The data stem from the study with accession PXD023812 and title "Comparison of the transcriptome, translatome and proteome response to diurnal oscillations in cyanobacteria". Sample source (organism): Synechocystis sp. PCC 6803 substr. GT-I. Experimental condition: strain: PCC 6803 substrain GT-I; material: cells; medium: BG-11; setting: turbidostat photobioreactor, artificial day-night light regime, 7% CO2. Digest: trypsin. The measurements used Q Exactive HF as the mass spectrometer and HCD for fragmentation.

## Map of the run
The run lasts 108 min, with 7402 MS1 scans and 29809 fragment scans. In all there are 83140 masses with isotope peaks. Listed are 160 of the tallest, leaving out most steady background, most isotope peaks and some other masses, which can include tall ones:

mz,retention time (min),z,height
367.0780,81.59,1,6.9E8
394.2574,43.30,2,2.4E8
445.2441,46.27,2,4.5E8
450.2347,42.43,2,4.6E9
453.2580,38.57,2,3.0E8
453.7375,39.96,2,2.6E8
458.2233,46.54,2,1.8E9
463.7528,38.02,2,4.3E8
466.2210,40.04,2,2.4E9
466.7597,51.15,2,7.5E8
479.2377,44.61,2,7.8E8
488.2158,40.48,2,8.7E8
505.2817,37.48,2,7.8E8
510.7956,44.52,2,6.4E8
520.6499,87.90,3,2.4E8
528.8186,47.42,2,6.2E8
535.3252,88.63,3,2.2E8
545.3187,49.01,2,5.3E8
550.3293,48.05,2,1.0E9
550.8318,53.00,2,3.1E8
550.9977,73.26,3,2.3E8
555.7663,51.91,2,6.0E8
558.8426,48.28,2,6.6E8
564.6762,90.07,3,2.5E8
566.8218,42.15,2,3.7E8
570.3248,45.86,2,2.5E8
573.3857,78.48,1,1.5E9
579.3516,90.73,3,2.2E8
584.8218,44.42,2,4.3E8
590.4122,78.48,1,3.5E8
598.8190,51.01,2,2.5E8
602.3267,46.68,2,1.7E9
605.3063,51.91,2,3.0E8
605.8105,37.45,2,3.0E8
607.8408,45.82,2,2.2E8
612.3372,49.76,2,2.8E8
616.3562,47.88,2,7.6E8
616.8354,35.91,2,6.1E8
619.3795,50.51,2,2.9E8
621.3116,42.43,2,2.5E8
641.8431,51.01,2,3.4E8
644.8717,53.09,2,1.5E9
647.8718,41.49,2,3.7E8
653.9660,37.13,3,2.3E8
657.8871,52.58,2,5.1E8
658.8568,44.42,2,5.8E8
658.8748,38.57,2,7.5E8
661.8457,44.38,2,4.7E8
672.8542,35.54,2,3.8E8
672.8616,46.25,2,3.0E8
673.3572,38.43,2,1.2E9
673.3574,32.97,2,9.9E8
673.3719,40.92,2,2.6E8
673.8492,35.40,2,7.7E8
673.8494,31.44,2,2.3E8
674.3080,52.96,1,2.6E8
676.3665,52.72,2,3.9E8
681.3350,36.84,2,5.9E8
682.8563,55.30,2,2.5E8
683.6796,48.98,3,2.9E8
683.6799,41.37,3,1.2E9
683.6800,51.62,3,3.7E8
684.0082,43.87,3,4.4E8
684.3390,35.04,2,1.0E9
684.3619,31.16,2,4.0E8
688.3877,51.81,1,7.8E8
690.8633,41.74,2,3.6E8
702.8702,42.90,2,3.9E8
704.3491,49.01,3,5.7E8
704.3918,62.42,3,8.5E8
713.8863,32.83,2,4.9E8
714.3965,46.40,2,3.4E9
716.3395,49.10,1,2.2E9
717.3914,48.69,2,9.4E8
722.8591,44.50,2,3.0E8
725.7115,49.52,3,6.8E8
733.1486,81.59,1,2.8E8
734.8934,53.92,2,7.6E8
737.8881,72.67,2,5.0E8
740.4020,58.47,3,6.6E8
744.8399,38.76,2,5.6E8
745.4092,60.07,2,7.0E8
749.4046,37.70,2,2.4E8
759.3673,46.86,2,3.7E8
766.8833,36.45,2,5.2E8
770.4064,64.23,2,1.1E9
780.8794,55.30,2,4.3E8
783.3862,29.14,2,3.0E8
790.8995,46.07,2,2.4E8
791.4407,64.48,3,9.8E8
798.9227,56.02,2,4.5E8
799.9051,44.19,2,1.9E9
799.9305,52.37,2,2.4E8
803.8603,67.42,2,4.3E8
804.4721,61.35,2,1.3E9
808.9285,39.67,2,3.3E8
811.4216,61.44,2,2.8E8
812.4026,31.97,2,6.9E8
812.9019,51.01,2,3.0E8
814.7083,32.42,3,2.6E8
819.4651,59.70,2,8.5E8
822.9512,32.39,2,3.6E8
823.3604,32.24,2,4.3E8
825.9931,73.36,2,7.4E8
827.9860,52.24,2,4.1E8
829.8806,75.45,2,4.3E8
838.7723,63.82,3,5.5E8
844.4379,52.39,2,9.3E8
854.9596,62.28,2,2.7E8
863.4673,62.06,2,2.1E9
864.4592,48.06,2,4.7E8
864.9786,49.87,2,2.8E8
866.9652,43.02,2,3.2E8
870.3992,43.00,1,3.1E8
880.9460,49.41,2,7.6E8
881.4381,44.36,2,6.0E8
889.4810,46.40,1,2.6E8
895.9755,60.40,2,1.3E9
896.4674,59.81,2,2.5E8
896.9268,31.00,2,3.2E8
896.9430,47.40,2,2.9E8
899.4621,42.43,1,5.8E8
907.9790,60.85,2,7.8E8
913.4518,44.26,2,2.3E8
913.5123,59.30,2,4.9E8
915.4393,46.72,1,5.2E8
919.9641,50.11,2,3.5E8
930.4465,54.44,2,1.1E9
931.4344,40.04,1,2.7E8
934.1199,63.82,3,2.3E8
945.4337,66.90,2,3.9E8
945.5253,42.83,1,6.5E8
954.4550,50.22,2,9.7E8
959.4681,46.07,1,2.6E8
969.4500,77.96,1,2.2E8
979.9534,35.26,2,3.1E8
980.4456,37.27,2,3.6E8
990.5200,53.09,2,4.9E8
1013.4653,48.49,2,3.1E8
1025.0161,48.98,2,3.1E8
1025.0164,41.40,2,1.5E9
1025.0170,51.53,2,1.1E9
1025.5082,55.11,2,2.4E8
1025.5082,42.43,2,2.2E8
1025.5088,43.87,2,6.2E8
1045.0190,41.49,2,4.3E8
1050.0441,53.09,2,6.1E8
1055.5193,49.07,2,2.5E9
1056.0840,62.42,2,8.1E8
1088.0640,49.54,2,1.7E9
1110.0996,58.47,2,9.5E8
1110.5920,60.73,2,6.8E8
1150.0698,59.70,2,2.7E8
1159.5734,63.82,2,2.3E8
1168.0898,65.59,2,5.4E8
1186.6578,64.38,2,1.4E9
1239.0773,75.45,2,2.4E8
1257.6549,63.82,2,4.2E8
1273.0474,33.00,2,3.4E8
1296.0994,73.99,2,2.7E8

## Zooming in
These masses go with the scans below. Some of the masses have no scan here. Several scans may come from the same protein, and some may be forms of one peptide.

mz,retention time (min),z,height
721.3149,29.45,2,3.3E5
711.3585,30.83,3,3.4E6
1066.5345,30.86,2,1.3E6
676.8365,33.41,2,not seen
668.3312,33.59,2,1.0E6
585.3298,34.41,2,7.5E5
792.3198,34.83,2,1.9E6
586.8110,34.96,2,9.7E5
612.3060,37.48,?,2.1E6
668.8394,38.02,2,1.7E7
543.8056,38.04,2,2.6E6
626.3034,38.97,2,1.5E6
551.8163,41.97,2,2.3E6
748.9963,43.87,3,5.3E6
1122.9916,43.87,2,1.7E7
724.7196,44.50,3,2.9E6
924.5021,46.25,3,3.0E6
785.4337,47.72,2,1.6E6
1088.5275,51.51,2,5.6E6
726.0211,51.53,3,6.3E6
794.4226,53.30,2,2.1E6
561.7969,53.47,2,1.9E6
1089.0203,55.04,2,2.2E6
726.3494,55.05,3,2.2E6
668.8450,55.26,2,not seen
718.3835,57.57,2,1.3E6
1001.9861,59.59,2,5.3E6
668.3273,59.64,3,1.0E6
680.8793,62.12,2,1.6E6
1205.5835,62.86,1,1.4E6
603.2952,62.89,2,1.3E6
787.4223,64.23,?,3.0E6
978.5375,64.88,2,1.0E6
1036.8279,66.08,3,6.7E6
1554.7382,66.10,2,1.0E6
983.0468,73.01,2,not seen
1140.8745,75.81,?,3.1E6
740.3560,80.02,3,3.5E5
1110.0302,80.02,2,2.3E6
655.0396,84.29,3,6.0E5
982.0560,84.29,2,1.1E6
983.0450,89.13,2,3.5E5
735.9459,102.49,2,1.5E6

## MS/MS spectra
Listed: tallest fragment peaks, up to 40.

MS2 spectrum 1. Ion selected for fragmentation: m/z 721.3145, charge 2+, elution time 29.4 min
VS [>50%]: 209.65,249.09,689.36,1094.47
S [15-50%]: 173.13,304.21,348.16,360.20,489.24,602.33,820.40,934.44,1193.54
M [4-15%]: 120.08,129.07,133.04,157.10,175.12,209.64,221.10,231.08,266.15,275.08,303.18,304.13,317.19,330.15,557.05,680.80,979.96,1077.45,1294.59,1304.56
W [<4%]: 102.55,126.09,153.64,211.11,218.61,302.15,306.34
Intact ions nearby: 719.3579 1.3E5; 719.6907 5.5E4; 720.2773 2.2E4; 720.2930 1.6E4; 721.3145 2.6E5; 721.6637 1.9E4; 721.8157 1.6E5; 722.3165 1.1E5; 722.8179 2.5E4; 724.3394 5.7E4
What each peak is: 129.07 (int GA); 133.04 (imm. C(cam)); 175.12 (y1); 221.10 (a2); 231.08 (b2-18); 249.09 (b2); 275.08 (int C(cam)N); 303.18 (y3); 330.15 (b3-18); 348.16 (b3); 360.20 (y4); 489.24 (y5); 602.33 (y6); 689.36 (y7); 820.40 (y8); 934.44 (y9); 1077.45 (y10-17); 1094.47 (y10); 1193.54 (y11); 1294.59 (y12)
Call: M(ox)TVC(cam)NMSIEGGAR [99%]

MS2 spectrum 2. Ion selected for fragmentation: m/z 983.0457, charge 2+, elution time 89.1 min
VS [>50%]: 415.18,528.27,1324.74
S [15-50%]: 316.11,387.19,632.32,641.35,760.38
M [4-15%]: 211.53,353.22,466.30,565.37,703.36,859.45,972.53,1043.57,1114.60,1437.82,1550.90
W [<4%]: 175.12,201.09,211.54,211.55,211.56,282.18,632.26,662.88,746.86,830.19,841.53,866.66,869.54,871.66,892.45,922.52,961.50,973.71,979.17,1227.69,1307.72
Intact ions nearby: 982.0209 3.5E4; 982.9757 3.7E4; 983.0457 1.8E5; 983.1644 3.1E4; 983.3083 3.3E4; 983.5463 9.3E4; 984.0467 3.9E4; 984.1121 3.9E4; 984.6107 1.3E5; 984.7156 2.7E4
What each peak is: 175.12 (y1); 201.09 (b2); 282.18 (int PLA); 316.11 (b3); 353.22 (int PLAA); 387.19 (a4); 415.18 (b4); 466.30 (int PLAAL); 528.27 (b5); 565.37 (int PLAALV); 632.32 (y5); 641.35 (b6); 662.88 (y13^2+); 703.36 (y6); 760.38 (y7); 859.45 (y8); 922.52 (b9); 972.53 (y9); 1043.57 (y10); 1114.60 (y11); 1227.69 (y12); 1307.72 (y13-17); 1324.74 (y13); 1437.82 (y14); 1550.90 (y15)
Call: (fo)-TADVIIPLAALVGAPLC(cam)SR [80%]; or T(fo)ADVIIPLAALVGAPLC(cam)SR [5%]
The site of the modification is ambiguous.

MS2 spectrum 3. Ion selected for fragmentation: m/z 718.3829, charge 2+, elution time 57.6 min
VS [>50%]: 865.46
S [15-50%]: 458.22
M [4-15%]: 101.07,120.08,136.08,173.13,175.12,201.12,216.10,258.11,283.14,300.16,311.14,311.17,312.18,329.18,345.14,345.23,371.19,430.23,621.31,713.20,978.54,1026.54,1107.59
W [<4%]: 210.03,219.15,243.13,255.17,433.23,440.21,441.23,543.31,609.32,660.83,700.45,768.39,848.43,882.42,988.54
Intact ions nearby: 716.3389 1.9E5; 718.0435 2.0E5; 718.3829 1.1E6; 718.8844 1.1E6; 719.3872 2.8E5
What each peak is: 101.07 (imm. Q); 120.08 (imm. F); 173.13 (a2); 175.12 (y1); 201.12 (b2); 216.10 (int SQ); 243.13 (int EI); 258.11 (int QE); 300.16 (int EGL); 311.17 (b3-18); 329.18 (b3); 345.14 (int SQE); 345.23 (y3); 371.19 (int QEI); 430.23 (a4); 433.23 (y7^2+); 440.21 (b4-18); 458.22 (b4); 609.32 (y10-18^2+); 848.43 (y7-17); 865.46 (y7); 978.54 (y8); 1107.59 (y9)
Call: LSQEIPFFEGLR [99%]

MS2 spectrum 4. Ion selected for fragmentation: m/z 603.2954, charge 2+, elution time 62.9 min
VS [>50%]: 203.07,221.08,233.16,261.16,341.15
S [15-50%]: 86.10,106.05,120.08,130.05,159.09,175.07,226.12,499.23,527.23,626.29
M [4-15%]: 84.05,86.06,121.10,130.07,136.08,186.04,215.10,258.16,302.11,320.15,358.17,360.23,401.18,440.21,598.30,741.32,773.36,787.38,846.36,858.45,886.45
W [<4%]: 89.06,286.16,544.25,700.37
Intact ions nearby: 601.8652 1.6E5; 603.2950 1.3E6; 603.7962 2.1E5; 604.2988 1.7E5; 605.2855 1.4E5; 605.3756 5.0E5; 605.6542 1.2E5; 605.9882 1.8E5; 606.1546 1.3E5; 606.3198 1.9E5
What each peak is: 84.05 (imm. Q-17); 86.10 (imm. L/I); 106.05 (y1); 120.08 (imm. F); 159.09 (imm. W); 203.07 (y2-18); 215.10 (int VN(deam)); 221.08 (y2); 226.12 (int PQ); 233.16 (a2); 258.16 (int WV-28); 261.16 (b2); 286.16 (int WV); 302.11 (int DW); 320.15 (y3); 341.15 (int PQD); 360.23 (b3); 401.18 (int DWV); 440.21 (int VPQD); 527.23 (int PQDW); 626.29 (int PQDWV); 700.37 (b6); 741.32 (int PQDWVN(deam)); 846.36 (y7); 858.45 (a7); 886.45 (b7)
Call: FLVPQDWVN(deam)S [99%]

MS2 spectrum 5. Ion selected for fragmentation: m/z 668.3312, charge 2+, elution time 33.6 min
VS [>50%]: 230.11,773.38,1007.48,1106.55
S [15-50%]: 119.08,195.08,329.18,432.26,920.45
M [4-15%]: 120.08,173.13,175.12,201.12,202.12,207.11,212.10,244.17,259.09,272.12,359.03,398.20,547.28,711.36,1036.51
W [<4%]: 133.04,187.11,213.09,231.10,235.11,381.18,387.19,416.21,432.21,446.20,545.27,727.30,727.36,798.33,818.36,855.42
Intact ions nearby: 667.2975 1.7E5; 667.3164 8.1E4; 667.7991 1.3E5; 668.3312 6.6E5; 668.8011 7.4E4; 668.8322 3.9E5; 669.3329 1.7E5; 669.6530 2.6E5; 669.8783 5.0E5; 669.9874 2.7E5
What each peak is: 120.08 (imm. F); 173.13 (int TV-28); 175.12 (y1); 187.11 (int VS); 201.12 (int TV); 202.12 (a2); 207.11 (int SF-28); 212.10 (b2-18); 213.09 (b2-17); 230.11 (b2); 235.11 (int SF); 329.18 (b3); 387.19 (y7^2+); 398.20 (b4-18); 416.21 (b4); 432.26 (y4); 545.27 (b5-18); 547.28 (y5); 773.38 (y7); 920.45 (y8); 1007.48 (y9); 1106.55 (y10)
Call: TQVSFPEDGTVR [99%]

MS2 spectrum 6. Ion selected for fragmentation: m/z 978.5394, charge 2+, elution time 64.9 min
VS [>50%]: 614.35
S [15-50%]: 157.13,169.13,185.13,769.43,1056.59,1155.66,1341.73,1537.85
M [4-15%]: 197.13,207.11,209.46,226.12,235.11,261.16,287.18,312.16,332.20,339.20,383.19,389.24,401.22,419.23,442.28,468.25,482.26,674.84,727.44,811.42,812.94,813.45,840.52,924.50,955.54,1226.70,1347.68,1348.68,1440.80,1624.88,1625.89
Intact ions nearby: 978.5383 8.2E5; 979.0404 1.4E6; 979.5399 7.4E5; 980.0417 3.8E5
What each peak is: 157.13 (a2); 169.13 (int PV-28); 185.13 (b2); 197.13 (int PV); 207.11 (int FS-28); 226.12 (int PQ); 235.11 (int FS); 261.16 (int IF); 312.16 (int PVN(deam)); 332.20 (b3); 339.20 (int IPQ); 383.19 (int PVN(deam)A); 389.24 (y3); 401.22 (b4-18); 419.23 (b4); 468.25 (int PQLE); 482.26 (int PVN(deam)AV); 614.35 (y5); 727.44 (y6); 769.43 (y14^2+); 812.94 (y15^2+); 813.45 (y15^2+ iso1); 840.52 (y7); 955.54 (y8); 1056.59 (y9); 1155.66 (y10); 1226.70 (y11); 1341.73 (y12); 1440.80 (y13); 1537.85 (y14); 1624.88 (y15); 1625.89 (y15 iso1)
Call: AIFSPVN(deam)AVTDIIPQLEK [99%]

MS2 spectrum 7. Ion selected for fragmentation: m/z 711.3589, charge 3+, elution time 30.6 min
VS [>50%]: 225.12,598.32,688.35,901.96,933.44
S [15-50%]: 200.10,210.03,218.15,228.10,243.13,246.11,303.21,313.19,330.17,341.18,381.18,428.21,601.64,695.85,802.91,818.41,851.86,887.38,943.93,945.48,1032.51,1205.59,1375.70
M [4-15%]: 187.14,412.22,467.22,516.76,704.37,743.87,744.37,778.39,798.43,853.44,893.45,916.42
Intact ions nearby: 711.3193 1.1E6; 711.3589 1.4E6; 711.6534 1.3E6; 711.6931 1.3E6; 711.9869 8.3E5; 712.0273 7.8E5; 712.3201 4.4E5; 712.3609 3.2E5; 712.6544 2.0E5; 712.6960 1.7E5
What each peak is: 218.15 (y2); 225.12 (b2-18); 243.13 (b2); 330.17 (b3); 381.18 (int PPAD); 428.21 (int PTTQ); 516.76 (y10-17^2+); 598.32 (y6); 601.64 (y17^3+); 688.35 (y13^2+); 743.87 (y14-17^2+); 744.37 (y14-17^2+ iso1); 798.43 (y8); 802.91 (y15^2+); 893.45 (y17-17^2+); 901.96 (y17^2+); 945.48 (y18^2+); 1032.51 (y10-17); 1375.70 (y13)
Call: (ac)-TVSPTTQPQTNHSLPPADAK [90%]

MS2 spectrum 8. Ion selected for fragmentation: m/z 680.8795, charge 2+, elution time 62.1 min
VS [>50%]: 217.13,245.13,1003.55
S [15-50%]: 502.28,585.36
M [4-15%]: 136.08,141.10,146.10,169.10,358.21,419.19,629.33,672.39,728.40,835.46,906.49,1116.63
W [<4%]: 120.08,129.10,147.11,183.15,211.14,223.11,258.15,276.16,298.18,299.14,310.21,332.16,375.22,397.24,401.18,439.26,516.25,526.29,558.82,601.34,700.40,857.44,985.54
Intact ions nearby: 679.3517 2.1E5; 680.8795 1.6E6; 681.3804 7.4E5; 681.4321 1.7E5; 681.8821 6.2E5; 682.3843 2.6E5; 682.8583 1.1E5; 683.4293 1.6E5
What each peak is: 120.08 (imm. F); 129.10 (y1-18); 136.08 (imm. Y); 141.10 (int PA-28); 147.11 (y1); 169.10 (int PA); 183.15 (int LP-28); 211.14 (int LP); 217.13 (a2); 245.13 (b2); 258.15 (y2-18); 276.16 (y2); 298.18 (int SPI); 310.21 (int PIV); 332.16 (int PAY); 358.21 (b3); 375.22 (y3); 397.24 (int SPIV); 419.19 (int PAYS); 439.26 (int PIVE); 502.28 (y9^2+); 516.25 (int PAYSP); 558.82 (y10^2+); 585.36 (y5); 629.33 (int PAYSPI); 672.39 (y6); 835.46 (y7); 906.49 (y8); 985.54 (y9-18); 1003.55 (y9); 1116.63 (y10)
Call: (+26)-AFLPAYSPIVEK [80%]

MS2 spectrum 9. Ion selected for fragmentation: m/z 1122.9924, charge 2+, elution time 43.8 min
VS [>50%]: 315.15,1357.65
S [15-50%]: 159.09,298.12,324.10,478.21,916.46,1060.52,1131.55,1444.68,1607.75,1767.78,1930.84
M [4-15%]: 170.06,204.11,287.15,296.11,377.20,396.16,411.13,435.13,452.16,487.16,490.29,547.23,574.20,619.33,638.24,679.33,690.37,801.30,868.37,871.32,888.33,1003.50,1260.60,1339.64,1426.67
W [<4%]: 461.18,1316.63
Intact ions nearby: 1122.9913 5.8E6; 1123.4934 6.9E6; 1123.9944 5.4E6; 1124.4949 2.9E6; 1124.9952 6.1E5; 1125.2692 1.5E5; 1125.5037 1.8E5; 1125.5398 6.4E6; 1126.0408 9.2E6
What each peak is: 159.09 (imm. W); 287.15 (a2); 296.11 (int YC(cam)-28); 298.12 (b2-17); 315.15 (b2); 324.10 (int YC(cam)); 377.20 (y3); 411.13 (int C(cam)YS); 452.16 (int QYC(cam)); 461.18 (b3-17); 478.21 (b3); 487.16 (int YC(cam)Y); 490.29 (y4); 574.20 (int YC(cam)YS); 619.33 (y5); 638.24 (b4); 679.33 (y13^2+); 690.37 (y6); 801.30 (b5); 888.33 (b6); 916.46 (y8); 1003.50 (y9); 1060.52 (y10); 1131.55 (y11); 1260.60 (y12); 1339.64 (y13-18); 1357.65 (y13); 1426.67 (y14-18); 1444.68 (y14); 1607.75 (y15); 1767.78 (y16); 1930.84 (y17)
Call: WQYC(cam)YSPEAGSPEAELTEK [99%]

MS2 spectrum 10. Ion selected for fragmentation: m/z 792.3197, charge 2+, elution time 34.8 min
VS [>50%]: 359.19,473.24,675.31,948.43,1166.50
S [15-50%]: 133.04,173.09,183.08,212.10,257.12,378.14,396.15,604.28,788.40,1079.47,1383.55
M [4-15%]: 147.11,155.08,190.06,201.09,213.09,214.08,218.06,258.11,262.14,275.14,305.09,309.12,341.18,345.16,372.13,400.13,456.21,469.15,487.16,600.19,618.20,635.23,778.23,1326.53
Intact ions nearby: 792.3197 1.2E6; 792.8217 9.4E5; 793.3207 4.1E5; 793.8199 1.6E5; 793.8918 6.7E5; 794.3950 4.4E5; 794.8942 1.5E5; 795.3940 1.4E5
What each peak is: 133.04 (imm. C(cam)); 147.11 (y1); 173.09 (a2); 183.08 (b2-18); 190.06 (int GC(cam)-28); 201.09 (b2); 212.10 (int NP); 213.09 (int PD); 218.06 (int GC(cam)); 258.11 (b3); 262.14 (y2); 305.09 (int GC(cam)S); 341.18 (y3-18); 345.16 (int C(cam)LA); 359.19 (y3); 400.13 (b4-18); 456.21 (y4-17); 473.24 (y4); 487.16 (b5-18); 604.28 (y5); 618.20 (b6-18); 675.31 (y6); 778.23 (b7-18); 788.40 (y7); 948.43 (y8); 1079.47 (y9); 1166.50 (y10); 1326.53 (y11); 1383.55 (y12)
Call: EAGC(cam)SMC(cam)LAMNPDK [99%]

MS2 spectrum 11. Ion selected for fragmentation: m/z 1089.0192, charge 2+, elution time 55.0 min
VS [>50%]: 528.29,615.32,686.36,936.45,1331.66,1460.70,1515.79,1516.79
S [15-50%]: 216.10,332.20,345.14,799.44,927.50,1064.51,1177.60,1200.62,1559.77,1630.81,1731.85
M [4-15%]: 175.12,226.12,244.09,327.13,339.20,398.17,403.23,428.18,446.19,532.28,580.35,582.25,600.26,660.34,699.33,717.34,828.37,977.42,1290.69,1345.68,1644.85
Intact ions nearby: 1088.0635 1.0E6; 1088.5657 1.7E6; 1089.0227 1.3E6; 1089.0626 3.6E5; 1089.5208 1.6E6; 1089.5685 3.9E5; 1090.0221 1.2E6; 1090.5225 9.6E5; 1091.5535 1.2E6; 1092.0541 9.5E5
What each peak is: 175.12 (y1); 216.10 (int N(deam)Q-28); 226.12 (int PQ); 244.09 (int N(deam)Q); 327.13 (int TN(deam)Q-18); 345.14 (int TN(deam)Q); 428.18 (b4-18); 446.19 (b4); 528.29 (y4); 600.26 (b6-18); 615.32 (y5); 686.36 (y6); 699.33 (b7-18); 717.34 (b7); 799.44 (y7); 828.37 (b8-18); 927.50 (y8); 977.42 (b9); 1200.62 (y10); 1331.66 (y11); 1460.70 (y12); 1559.77 (y13); 1630.81 (y14); 1731.85 (y15)
Call: TTN(deam)QTAVEMIC(cam)QLASPQQR [90%]; or TTNQ(deam)TAVEMIC(cam)QLASPQQR [5%]
The site of the modification is ambiguous.

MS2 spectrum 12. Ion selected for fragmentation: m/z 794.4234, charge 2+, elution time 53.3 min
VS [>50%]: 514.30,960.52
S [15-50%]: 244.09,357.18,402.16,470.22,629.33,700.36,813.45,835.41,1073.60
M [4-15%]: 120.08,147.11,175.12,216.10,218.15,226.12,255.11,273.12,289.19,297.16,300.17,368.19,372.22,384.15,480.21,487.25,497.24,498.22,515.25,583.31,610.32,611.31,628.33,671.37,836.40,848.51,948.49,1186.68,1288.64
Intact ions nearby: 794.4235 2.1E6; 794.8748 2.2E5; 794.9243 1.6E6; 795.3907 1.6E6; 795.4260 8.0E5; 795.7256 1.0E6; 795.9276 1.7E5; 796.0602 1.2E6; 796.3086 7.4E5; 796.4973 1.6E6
What each peak is: 120.08 (imm. F); 147.11 (y1); 216.10 (int TN); 218.15 (y2); 226.12 (int PQ); 244.09 (int NE); 255.11 (b3-18); 273.12 (b3); 289.19 (y3); 297.16 (int PQA); 357.18 (int NEL); 368.19 (int PQAA); 384.15 (b4-18); 402.16 (b4); 487.25 (a5); 497.24 (b5-18); 498.22 (b5-17); 514.30 (y5); 515.25 (b5); 610.32 (b6-18); 611.31 (b6-17); 628.33 (b6); 629.33 (y6); 700.36 (y7); 813.45 (y8); 960.52 (y9); 1073.60 (y10); 1186.68 (y11)
Call: GTNELLFLADPQAAK [99%]

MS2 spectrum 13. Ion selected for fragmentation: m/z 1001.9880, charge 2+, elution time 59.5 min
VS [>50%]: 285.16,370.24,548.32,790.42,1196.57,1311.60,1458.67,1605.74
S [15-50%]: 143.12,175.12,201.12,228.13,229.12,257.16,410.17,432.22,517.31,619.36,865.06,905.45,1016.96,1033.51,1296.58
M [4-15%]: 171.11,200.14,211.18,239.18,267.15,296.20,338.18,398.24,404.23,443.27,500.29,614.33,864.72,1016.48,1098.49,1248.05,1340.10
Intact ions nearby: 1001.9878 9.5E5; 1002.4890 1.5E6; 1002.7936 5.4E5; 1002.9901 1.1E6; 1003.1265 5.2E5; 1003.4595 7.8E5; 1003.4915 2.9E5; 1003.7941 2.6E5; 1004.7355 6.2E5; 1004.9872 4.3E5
What each peak is: 143.12 (a2); 171.11 (b2); 175.12 (y1); 200.14 (a3); 228.13 (b3); 257.16 (a4); 285.16 (b4); 338.18 (y2); 370.24 (a5); 398.24 (b5); 410.17 (int FFD); 548.32 (y4); 619.36 (y5); 790.42 (y7); 905.45 (y8); 1016.48 (y9-17); 1033.51 (y9); 1196.57 (y10); 1311.60 (y11); 1458.67 (y12); 1605.74 (y13)
Call: GIGGIFFDYQDGNAPLYR [99%]

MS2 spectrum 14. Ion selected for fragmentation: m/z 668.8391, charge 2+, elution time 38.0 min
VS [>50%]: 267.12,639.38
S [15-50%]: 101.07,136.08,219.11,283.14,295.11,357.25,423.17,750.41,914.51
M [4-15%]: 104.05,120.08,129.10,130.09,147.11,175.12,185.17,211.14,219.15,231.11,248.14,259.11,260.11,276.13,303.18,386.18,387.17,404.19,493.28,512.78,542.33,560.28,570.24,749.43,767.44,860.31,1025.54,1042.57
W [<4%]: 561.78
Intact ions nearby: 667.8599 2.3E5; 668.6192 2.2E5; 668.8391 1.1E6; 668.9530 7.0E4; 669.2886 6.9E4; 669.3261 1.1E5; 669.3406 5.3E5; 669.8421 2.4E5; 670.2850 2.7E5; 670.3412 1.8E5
What each peak is: 101.07 (imm. Q); 104.05 (imm. M); 120.08 (imm. F); 129.10 (y1-18); 130.09 (y1-17); 136.08 (imm. Y); 147.11 (y1); 211.14 (int PL); 248.14 (int QF-28); 260.11 (int MQ); 267.12 (a2); 276.13 (int QF); 283.14 (int QPG); 295.11 (b2); 357.25 (y3); 404.19 (int QFQ); 423.17 (b3); 493.28 (int PGQPL); 542.33 (y5); 570.24 (b4); 639.38 (y6); 750.41 (y7-17); 767.44 (y7); 914.51 (y8); 1025.54 (y9-17); 1042.57 (y9)
Call: YMQFQPGQPLK [99%]

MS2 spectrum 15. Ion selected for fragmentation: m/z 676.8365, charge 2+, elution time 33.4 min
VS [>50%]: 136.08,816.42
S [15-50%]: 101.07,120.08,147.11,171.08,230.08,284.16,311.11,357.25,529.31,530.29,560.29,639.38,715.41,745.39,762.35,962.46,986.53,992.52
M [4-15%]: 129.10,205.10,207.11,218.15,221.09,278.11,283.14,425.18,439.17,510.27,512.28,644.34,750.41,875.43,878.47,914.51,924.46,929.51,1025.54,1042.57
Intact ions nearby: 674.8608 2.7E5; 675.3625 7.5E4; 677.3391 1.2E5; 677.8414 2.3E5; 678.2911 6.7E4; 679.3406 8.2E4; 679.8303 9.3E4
Relative to scan 14, this peptide measures about 15.99 Da heavier. Shared peaks include scan 14's y1, y3, y6, y8 and y9. Moved by the same mass: scan 14's b2 to 311.11, b3 to 439.17.
What each peak is: 101.07 (imm. Q); 120.08 (imm. F); 129.10 (y1-18); 136.08 (imm. Y); 147.11 (y1); 283.14 (int QPG); 311.11 (b2); 357.25 (y3); 439.17 (b3); 639.38 (y6); 750.41 (y7-17); 914.51 (y8); 1025.54 (y9-17); 1042.57 (y9)
Call: YM(ox)QFQPGQPLK [99%]

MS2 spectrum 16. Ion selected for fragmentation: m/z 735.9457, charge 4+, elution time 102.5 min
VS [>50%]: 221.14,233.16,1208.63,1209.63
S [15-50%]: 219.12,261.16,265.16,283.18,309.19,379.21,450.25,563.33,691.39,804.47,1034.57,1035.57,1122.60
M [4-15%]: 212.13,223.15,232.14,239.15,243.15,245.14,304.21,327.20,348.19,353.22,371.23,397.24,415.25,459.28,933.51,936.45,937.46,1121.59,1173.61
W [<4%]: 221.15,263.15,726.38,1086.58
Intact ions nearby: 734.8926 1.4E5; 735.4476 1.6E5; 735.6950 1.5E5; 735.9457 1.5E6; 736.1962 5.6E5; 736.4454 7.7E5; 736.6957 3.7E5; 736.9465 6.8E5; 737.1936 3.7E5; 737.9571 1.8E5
What each peak is: no ion series assigned
Call: unassigned

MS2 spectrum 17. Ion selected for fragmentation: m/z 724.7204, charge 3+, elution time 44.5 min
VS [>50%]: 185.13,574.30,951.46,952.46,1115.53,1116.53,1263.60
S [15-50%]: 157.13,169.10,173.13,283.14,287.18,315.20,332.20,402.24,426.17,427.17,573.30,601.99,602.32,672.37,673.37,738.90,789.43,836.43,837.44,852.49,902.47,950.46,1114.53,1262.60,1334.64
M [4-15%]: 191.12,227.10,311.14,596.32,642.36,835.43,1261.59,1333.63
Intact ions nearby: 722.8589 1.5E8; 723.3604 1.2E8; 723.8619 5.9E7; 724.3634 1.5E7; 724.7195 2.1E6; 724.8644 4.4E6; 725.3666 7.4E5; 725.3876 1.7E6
What each peak is: 173.13 (a2); 642.36 (y5); 738.90 (y12^2+); 789.43 (y13^2+); 852.49 (y7); 902.47 (y15^2+)
Call: SLPAPETPLYNHPLPQLER [90%]

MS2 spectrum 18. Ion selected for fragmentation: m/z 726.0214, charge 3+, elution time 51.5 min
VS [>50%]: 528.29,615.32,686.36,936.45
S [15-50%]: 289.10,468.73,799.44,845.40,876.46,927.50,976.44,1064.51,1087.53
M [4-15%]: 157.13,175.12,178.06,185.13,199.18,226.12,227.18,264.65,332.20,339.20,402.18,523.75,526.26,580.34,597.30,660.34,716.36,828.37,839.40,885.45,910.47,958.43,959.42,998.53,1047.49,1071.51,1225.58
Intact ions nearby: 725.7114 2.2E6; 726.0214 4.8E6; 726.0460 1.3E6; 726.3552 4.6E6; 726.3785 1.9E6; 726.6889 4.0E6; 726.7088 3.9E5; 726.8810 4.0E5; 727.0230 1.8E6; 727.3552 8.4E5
Compared with scan 11, this peptide measures about 0.98 Da lighter. The peaks in common include scan 11's y1, y4, y5, y6, y7 and y8. Moved by the same mass: scan 11's b7 to 716.36, b9 to 976.44.
What each peak is: 157.13 (int LA-28); 175.12 (y1); 185.13 (int LA); 226.12 (int PQ); 264.65 (y4^2+); 289.10 (int C(cam)Q); 402.18 (int IC(cam)Q); 528.29 (y4); 615.32 (y5); 686.36 (y6); 716.36 (b7); 799.44 (y7); 828.37 (b8-17); 845.40 (b8); 910.47 (y8-17); 927.50 (y8); 958.43 (b9-18); 959.42 (b9-17); 976.44 (b9); 1071.51 (b10-18); 1087.53 (y9)
Call: TTNQTAVEMIC(cam)QLASPQQR [99%]

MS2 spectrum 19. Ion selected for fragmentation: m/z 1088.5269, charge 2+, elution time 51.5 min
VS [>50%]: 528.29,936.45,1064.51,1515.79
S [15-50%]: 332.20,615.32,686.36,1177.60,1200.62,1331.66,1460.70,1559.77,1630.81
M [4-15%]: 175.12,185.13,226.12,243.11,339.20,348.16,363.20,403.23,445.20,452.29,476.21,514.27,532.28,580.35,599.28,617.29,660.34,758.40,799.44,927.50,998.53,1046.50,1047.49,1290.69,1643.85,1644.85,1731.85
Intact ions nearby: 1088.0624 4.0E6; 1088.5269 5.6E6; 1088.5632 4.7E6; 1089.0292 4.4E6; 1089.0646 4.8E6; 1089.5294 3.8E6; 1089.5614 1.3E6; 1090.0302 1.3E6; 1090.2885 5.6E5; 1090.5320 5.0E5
Same neutral mass as scan 18, in a different charge state and at about the same time. Shared peaks include scan 18's y1, y4, y5, y6, y7 and y8.
What each peak is: 175.12 (y1); 185.13 (int LA); 226.12 (int PQ); 243.11 (int NQ); 445.20 (b4); 528.29 (y4); 599.28 (b6-18); 615.32 (y5); 617.29 (b6); 686.36 (y6); 799.44 (y7); 927.50 (y8); 1200.62 (y10); 1331.66 (y11); 1460.70 (y12); 1559.77 (y13); 1630.81 (y14); 1731.85 (y15)
Call: TTNQTAVEMIC(cam)QLASPQQR [99%]

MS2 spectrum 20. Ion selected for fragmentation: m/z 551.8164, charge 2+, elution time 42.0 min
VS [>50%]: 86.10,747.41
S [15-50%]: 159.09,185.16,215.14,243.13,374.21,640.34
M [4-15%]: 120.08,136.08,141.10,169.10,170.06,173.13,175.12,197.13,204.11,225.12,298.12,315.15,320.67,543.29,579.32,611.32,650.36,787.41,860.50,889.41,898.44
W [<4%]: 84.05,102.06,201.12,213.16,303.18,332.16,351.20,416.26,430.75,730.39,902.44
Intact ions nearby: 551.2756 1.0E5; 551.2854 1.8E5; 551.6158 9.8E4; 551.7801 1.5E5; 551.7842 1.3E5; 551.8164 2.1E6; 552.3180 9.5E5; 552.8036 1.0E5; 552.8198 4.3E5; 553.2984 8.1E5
What each peak is: 84.05 (imm. E-18); 86.10 (imm. L/I); 102.06 (a1); 136.08 (imm. Y); 141.10 (int PA-28); 169.10 (int PA); 175.12 (y1); 215.14 (a2); 225.12 (b2-18); 243.13 (b2); 303.18 (y2); 332.16 (int PAY); 374.21 (y6^2+); 416.26 (y3); 430.75 (y7^2+); 579.32 (y4); 650.36 (y5); 730.39 (y6-17); 747.41 (y6); 860.50 (y7)
Call: EIIPAYLQR [99%]

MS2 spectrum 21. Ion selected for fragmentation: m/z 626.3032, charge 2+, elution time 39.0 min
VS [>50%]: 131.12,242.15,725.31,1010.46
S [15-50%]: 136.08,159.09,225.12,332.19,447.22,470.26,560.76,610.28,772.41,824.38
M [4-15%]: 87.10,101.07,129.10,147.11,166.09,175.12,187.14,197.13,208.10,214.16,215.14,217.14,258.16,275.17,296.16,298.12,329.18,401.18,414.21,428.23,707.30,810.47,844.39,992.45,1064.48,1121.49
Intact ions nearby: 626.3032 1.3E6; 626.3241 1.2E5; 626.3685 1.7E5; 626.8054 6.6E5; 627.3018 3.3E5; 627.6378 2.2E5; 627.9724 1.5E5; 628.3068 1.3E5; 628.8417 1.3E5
What each peak is: 101.07 (imm. Q); 129.10 (y1-18); 136.08 (imm. Y); 147.11 (y1); 159.09 (imm. W); 214.16 (a2); 225.12 (b2-17); 242.15 (b2); 275.17 (y2); 332.19 (y3); 401.18 (int WVD); 428.23 (b3); 447.22 (y4); 560.76 (y9-18^2+); 610.28 (y5); 707.30 (y6-18); 725.31 (y6); 824.38 (y7); 992.45 (y8-18); 1010.46 (y8); 1121.49 (y9-17)
Call: LQWVDYN(deam)GQK [99%]

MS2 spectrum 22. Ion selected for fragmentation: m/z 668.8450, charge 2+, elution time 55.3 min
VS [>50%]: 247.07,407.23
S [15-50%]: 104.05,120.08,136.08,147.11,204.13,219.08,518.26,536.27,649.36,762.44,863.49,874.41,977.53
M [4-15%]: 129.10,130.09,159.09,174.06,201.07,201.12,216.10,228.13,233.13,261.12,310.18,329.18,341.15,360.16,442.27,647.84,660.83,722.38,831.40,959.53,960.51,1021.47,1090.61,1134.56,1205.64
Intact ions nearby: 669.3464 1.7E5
What each peak is: 104.05 (imm. M); 129.10 (y1-18); 130.09 (y1-17); 136.08 (imm. Y); 147.11 (y1); 216.10 (int NT); 219.08 (a2); 228.13 (int IN); 233.13 (int PY-28); 247.07 (b2); 261.12 (int PY); 310.18 (y2); 329.18 (int INT); 360.16 (b3); 407.23 (y3); 442.27 (int INTL); 518.26 (y4-18); 536.27 (y4); 649.36 (y5); 762.44 (y6); 863.49 (y7); 959.53 (y8-18); 960.51 (y8-17); 977.53 (y8); 1090.61 (y9); 1205.64 (y10)
Call: MDINTLLEPYK [99%]

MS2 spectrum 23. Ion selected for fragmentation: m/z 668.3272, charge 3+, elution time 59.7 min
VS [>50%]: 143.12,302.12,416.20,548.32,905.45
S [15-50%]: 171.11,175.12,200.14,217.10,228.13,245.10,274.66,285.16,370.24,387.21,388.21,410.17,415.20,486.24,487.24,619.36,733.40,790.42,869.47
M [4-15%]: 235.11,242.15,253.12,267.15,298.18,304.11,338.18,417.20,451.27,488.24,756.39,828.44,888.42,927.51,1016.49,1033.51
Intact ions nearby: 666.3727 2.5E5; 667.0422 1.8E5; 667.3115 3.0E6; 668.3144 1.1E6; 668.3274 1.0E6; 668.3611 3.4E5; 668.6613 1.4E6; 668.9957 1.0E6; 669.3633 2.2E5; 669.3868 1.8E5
Same neutral mass as scan 13, in a different charge state and at about the same time. Shared peaks include that scan's b4, y1, y2, y4, y5, y7, y8 and y9.
What each peak is: 143.12 (a2); 171.11 (b2); 175.12 (y1); 200.14 (a3); 228.13 (b3); 274.66 (y4^2+); 285.16 (b4); 338.18 (y2); 410.17 (int FFD); 451.27 (y3); 548.32 (y4); 619.36 (y5); 733.40 (y6); 790.42 (y7); 888.42 (y15^2+); 905.45 (y8); 1016.49 (y9-17); 1033.51 (y9)
Call: GIGGIFFDYQDGNAPLYR [99%]

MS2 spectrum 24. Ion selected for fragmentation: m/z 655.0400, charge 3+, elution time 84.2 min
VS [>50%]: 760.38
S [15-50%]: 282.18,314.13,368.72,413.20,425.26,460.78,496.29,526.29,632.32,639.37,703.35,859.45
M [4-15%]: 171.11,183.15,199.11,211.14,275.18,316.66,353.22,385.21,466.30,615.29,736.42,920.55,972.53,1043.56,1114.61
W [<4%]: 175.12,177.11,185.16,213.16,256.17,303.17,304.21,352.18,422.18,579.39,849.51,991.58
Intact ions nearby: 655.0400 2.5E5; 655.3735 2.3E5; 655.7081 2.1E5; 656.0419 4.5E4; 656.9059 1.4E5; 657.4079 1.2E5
What each peak is: 171.11 (a2); 175.12 (y1); 183.15 (int IP-28); 185.16 (int VI-28); 199.11 (b2); 211.14 (int IP); 213.16 (int VI); 256.17 (int LAA); 282.18 (int PLA); 314.13 (b3); 316.66 (y5^2+); 352.18 (y6^2+); 353.22 (int PLAA); 385.21 (a4); 413.20 (b4); 422.18 (y3); 466.30 (int PLAAL); 526.29 (b5); 615.29 (y5-17); 632.32 (y5); 639.37 (b6); 703.35 (y6); 736.42 (b7); 760.38 (y7); 849.51 (b8); 859.45 (y8); 920.55 (b9); 972.53 (y9); 991.58 (b10); 1043.56 (y10); 1114.61 (y11)
Call: (+26)-TADVIIPLAALVGAPLC(cam)SR [85%]

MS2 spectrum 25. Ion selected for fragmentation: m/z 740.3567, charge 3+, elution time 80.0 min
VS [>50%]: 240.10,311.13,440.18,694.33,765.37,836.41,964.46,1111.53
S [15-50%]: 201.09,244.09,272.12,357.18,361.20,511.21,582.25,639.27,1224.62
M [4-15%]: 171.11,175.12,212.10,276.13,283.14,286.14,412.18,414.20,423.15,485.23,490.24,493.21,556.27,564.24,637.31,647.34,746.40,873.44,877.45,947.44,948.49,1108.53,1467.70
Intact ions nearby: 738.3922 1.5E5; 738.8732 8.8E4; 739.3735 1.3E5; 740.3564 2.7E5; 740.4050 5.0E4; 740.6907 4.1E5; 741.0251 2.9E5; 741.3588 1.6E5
What each peak is: 171.11 (int GL); 175.12 (y1); 201.09 (int AE); 212.10 (a2); 240.10 (b2); 244.09 (int DQ); 272.12 (int AEA); 276.13 (int FQ); 283.14 (a3); 286.14 (int GLD); 311.13 (b3); 357.18 (int LDQ); 361.20 (y2); 412.18 (a4); 414.20 (int GLDQ); 423.15 (b4-17); 440.18 (b4); 490.24 (y3); 493.21 (b5-18); 511.21 (b5); 556.27 (y9^2+); 564.24 (b6-18); 582.25 (b6); 637.31 (y4); 639.27 (b7); 694.33 (y5); 765.37 (y6); 836.41 (y7); 947.44 (y8-17); 964.46 (y8); 1108.53 (b11); 1111.53 (y9); 1224.62 (y10); 1467.70 (y12)
Call: (pyro)-QQAEAAGLDQIFQAAGFEWR [99%]

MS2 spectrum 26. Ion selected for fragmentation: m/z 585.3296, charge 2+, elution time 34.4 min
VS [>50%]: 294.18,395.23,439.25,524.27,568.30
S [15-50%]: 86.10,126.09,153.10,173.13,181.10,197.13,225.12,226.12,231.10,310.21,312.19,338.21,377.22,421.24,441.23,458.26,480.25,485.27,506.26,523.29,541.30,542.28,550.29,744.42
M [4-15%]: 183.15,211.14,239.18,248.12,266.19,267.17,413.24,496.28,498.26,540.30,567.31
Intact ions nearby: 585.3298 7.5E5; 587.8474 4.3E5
What each peak is: 86.10 (imm. L/I); 173.13 (a2); 480.25 (b5-17); 485.27 (y9^2+); 744.42 (y7)
Call: SIPQAIAEVNK [60%]

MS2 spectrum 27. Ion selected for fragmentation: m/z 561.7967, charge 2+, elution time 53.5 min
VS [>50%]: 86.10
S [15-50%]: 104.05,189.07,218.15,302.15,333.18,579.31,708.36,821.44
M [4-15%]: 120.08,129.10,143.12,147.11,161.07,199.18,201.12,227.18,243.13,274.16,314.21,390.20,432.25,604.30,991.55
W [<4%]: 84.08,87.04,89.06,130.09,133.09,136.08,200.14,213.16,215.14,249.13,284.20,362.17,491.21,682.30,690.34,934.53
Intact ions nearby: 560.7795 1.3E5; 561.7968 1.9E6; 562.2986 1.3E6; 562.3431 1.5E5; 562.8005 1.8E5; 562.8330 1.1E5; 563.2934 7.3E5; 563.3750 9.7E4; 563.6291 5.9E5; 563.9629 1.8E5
What each peak is: 84.08 (imm. K-17); 86.10 (imm. L/I); 104.05 (imm. M); 120.08 (imm. F); 129.10 (y1-18); 130.09 (y1-17); 147.11 (y1); 161.07 (a2); 189.07 (b2); 199.18 (int IL-28); 200.14 (y2-18); 201.12 (y2-17); 215.14 (int LE-28); 218.15 (y2); 227.18 (int IL); 243.13 (int LE); 274.16 (a3); 284.20 (int GIL); 302.15 (b3); 333.18 (y3); 362.17 (int FVN(deam)); 390.20 (int LEF); 432.25 (y4); 491.21 (int EFVN(deam)); 579.31 (y5); 690.34 (y6-18); 708.36 (y6); 821.44 (y7); 934.53 (y8); 991.55 (y9)
Call: MGILEFVN(deam)AK [99%]

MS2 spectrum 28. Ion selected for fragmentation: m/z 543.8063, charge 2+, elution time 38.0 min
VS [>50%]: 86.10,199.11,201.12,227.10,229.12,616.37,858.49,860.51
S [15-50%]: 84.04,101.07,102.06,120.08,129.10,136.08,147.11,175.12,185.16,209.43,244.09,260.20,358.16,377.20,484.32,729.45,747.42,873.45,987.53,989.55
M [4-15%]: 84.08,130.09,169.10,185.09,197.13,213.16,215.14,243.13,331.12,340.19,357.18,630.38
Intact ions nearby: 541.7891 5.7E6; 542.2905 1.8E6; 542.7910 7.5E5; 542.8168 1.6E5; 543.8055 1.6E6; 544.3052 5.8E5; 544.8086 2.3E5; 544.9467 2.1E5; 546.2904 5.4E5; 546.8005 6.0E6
What each peak is: 84.04 (imm. E-18); 84.08 (imm. K-17); 86.10 (imm. L/I); 102.06 (imm. E); 129.10 (y1-18); 130.09 (y1-17); 147.11 (y1); 201.12 (a2); 215.14 (int EL-28); 229.12 (b2); 243.13 (int EL); 244.09 (int GGE); 260.20 (y2); 357.18 (int ELGG); 358.16 (b3); 616.37 (y6); 729.45 (y7); 858.49 (y8); 987.53 (y9)
Call: VEELGGEILK [99%]

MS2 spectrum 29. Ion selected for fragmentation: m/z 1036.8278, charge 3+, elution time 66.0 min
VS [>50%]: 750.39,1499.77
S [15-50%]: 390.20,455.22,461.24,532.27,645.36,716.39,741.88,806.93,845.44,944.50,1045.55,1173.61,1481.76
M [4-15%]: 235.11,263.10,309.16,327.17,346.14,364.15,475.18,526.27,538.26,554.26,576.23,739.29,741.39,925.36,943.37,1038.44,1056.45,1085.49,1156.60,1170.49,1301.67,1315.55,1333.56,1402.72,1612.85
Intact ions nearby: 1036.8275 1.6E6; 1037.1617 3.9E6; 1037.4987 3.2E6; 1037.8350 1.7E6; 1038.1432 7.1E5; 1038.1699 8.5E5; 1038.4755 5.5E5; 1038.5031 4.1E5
What each peak is: 235.11 (a2); 263.10 (b2); 309.16 (int PTQ-18); 327.17 (int PTQ); 346.14 (b3-18); 364.15 (b3); 390.20 (y4); 455.22 (int PTQQ); 461.24 (y5); 475.18 (b4-18); 532.27 (y6); 576.23 (b5-18); 645.36 (y7); 716.39 (y8); 739.29 (b6-18); 741.39 (y15-18^2+); 741.88 (y15-17^2+); 750.39 (y15^2+); 806.93 (y16^2+); 845.44 (y9); 925.36 (b8-18); 943.37 (b8); 944.50 (y10); 1038.44 (b9-18); 1045.55 (y11); 1056.45 (b9); 1170.49 (b11); 1173.61 (y12); 1301.67 (y13); 1315.55 (b12-18); 1333.56 (b12); 1402.72 (y14); 1481.76 (y15-18); 1499.77 (y15); 1612.85 (y16)
Call: DFTETYGELGGYYLPTQQTVEAIAAGGEK [99%]

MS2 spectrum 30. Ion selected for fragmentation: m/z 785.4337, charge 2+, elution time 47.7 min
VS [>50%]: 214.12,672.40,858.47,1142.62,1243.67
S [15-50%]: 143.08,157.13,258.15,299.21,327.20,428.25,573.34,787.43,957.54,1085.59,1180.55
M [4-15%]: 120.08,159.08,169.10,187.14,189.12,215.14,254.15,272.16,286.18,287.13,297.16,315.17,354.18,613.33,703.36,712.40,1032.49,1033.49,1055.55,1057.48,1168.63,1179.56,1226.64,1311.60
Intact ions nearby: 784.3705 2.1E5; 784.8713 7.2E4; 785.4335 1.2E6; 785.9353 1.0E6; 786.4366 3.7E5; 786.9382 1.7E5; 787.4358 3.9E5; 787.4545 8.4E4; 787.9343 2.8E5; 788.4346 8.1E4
What each peak is: 143.08 (b2); 159.08 (int TG); 187.14 (int IT-28); 189.12 (y2); 214.12 (b3); 215.14 (int IT); 254.15 (int ITG-18); 272.16 (int ITG); 286.18 (int AIT); 287.13 (int TGQ); 299.21 (a4); 327.20 (b4); 428.25 (b5); 573.34 (y5); 613.33 (b7); 672.40 (y6); 712.40 (b8); 787.43 (y7); 858.47 (y8); 957.54 (y9); 1085.59 (y10); 1142.62 (y11); 1226.64 (y12-17); 1243.67 (y12)
Call: AAAITGQVADVREVLG [99%]

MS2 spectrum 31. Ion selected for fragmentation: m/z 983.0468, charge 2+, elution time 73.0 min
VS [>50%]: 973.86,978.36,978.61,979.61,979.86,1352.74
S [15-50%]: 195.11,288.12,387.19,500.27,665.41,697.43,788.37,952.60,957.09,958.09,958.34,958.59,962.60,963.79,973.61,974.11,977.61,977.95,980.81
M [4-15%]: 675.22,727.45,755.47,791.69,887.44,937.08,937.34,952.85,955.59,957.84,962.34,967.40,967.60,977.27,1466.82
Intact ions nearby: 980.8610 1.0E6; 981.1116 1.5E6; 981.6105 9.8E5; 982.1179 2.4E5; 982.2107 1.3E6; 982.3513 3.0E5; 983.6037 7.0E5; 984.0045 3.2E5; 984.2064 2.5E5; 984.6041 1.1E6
What each peak is: 288.12 (b3); 387.19 (b4); 500.27 (b5); 788.37 (y7); 887.44 (y8); 1352.74 (y13)
Call: TADVIIPLAALVGAPLC(cam)S(fo)R [35%]

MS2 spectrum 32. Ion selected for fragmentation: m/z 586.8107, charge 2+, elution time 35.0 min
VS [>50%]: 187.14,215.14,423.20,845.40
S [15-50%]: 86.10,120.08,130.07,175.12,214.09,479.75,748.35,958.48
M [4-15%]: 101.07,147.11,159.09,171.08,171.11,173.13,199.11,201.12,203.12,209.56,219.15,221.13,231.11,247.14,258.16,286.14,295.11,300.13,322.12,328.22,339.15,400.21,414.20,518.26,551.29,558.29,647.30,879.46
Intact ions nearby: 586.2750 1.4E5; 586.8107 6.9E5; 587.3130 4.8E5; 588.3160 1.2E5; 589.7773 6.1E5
What each peak is: 86.10 (imm. L/I); 171.11 (int PT-28); 175.12 (y1); 187.14 (a2); 199.11 (int PT); 215.14 (b2); 328.22 (b3); 414.20 (y7-18^2+); 423.20 (y7^2+); 479.75 (y8^2+); 518.26 (y4); 647.30 (y5); 748.35 (y6); 845.40 (y7); 958.48 (y8)
Call: TILPTEEVDR [99%]

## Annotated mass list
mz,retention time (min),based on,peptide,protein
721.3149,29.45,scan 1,M(ox)TVC(cam)NMSIEGGAR,leuC
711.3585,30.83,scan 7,(ac)-TVSPTTQPQTNHSLPPADAK,hemF
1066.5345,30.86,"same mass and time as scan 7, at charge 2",(ac)-TVSPTTQPQTNHSLPPADAK,hemF
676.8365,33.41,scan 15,YM(ox)QFQPGQPLK,leuC
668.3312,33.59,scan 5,TQVSFPEDGTVR,slr0682
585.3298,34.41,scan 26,SIPQAIAEVNK (uncertain),"gabD, if the peptide is right"
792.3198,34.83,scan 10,EAGC(cam)SMC(cam)LAMNPDK,leuC
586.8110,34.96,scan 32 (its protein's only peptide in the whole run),TILPTEEVDR,Sll0321 protein (Q55639) (rests on one peptide)
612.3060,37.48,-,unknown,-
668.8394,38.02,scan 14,YMQFQPGQPLK,leuC
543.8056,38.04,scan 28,VEELGGEILK,glcD
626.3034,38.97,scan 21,LQWVDYN(deam)GQK,folC
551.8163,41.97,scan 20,EIIPAYLQR,Sll1186 protein (P72847)
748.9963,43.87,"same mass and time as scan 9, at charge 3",WQYC(cam)YSPEAGSPEAELTEK,hemF
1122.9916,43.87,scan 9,WQYC(cam)YSPEAGSPEAELTEK,hemF
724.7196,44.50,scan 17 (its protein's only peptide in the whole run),SLPAPETPLYNHPLPQLER,Ssr3188 protein (P73653) (rests on one peptide)
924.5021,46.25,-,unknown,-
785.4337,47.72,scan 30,AAAITGQVADVREVLG,leuC
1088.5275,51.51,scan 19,TTNQTAVEMIC(cam)QLASPQQR,HrEpiB (P74729)
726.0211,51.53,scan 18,TTNQTAVEMIC(cam)QLASPQQR,HrEpiB (P74729)
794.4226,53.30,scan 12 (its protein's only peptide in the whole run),GTNELLFLADPQAAK,Sll1696 protein (P73702) (rests on one peptide)
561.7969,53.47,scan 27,MGILEFVN(deam)AK,gabD
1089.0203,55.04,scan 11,TTN(deam)QTAVEMIC(cam)QLASPQQR (site uncertain),HrEpiB (P74729)
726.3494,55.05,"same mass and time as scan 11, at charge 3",TTN(deam)QTAVEMIC(cam)QLASPQQR (site uncertain),HrEpiB (P74729)
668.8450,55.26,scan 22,MDINTLLEPYK,folC
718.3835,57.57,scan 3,LSQEIPFFEGLR,Catabolite gene activator protein (P74171)
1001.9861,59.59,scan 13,GIGGIFFDYQDGNAPLYR,hemF
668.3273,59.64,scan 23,GIGGIFFDYQDGNAPLYR,hemF
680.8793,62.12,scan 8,(+26)-AFLPAYSPIVEK (uncertain),"hemF, if the peptide is right"
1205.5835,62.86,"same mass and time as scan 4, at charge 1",FLVPQDWVN(deam)S,hemF
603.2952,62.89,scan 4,FLVPQDWVN(deam)S,hemF
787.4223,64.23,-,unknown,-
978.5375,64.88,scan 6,AIFSPVN(deam)AVTDIIPQLEK,glcD
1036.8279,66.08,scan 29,DFTETYGELGGYYLPTQQTVEAIAAGGEK,Slr1900 protein (P73328)
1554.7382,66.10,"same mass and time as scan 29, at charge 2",DFTETYGELGGYYLPTQQTVEAIAAGGEK,Slr1900 protein (P73328)
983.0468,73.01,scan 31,TADVIIPLAALVGAPLC(cam)S(fo)R (only a guess),"HrEpiB (P74729), if the peptide is right"
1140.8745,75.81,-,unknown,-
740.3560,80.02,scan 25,(pyro)-QQAEAAGLDQIFQAAGFEWR,leuC
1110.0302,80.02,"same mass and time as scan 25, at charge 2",(pyro)-QQAEAAGLDQIFQAAGFEWR,leuC
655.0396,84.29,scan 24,(+26)-TADVIIPLAALVGAPLC(cam)SR,HrEpiB (P74729)
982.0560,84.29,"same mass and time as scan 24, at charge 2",(+26)-TADVIIPLAALVGAPLC(cam)SR,HrEpiB (P74729)
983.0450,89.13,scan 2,(fo)-TADVIIPLAALVGAPLC(cam)SR (site uncertain),HrEpiB (P74729)
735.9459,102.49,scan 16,unknown,-

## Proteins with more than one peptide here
- Scans 1, 10, 14, 15, 25 and 30: 5 peptides of 3-isopropylmalate dehydratase large subunit (leuC, P54384). These scans cover residues 218-230, 325-335, 384-417 and 453-468 of its 468 residues.
- Scans 2, 11, 18, 19 and 24: 2 peptides of HrEpiB (sll0576, P74729). These scans cover residues 70-88 and 95-113 of its 312 residues. Scan 31 may belong here too.
- Scans 4, 7, 9, 13 and 23: 4 peptides of Oxygen-dependent coproporphyrinogen-III oxidase (hemF, P72848). These scans cover residues 2-21, 193-210 and 312-340 of its 340 residues. Scan 8 may belong here too.
- Scans 6 and 28: 2 peptides of Glycolate oxidase subunit GlcD (glcD, Q55124). These scans cover residues 2-19 and 402-411 of its 492 residues.
- Scans 21 and 22: 2 peptides of tetrahydrofolate synthase (folC, P73842). These scans cover residues 1-11 and 286-295 of its 428 residues.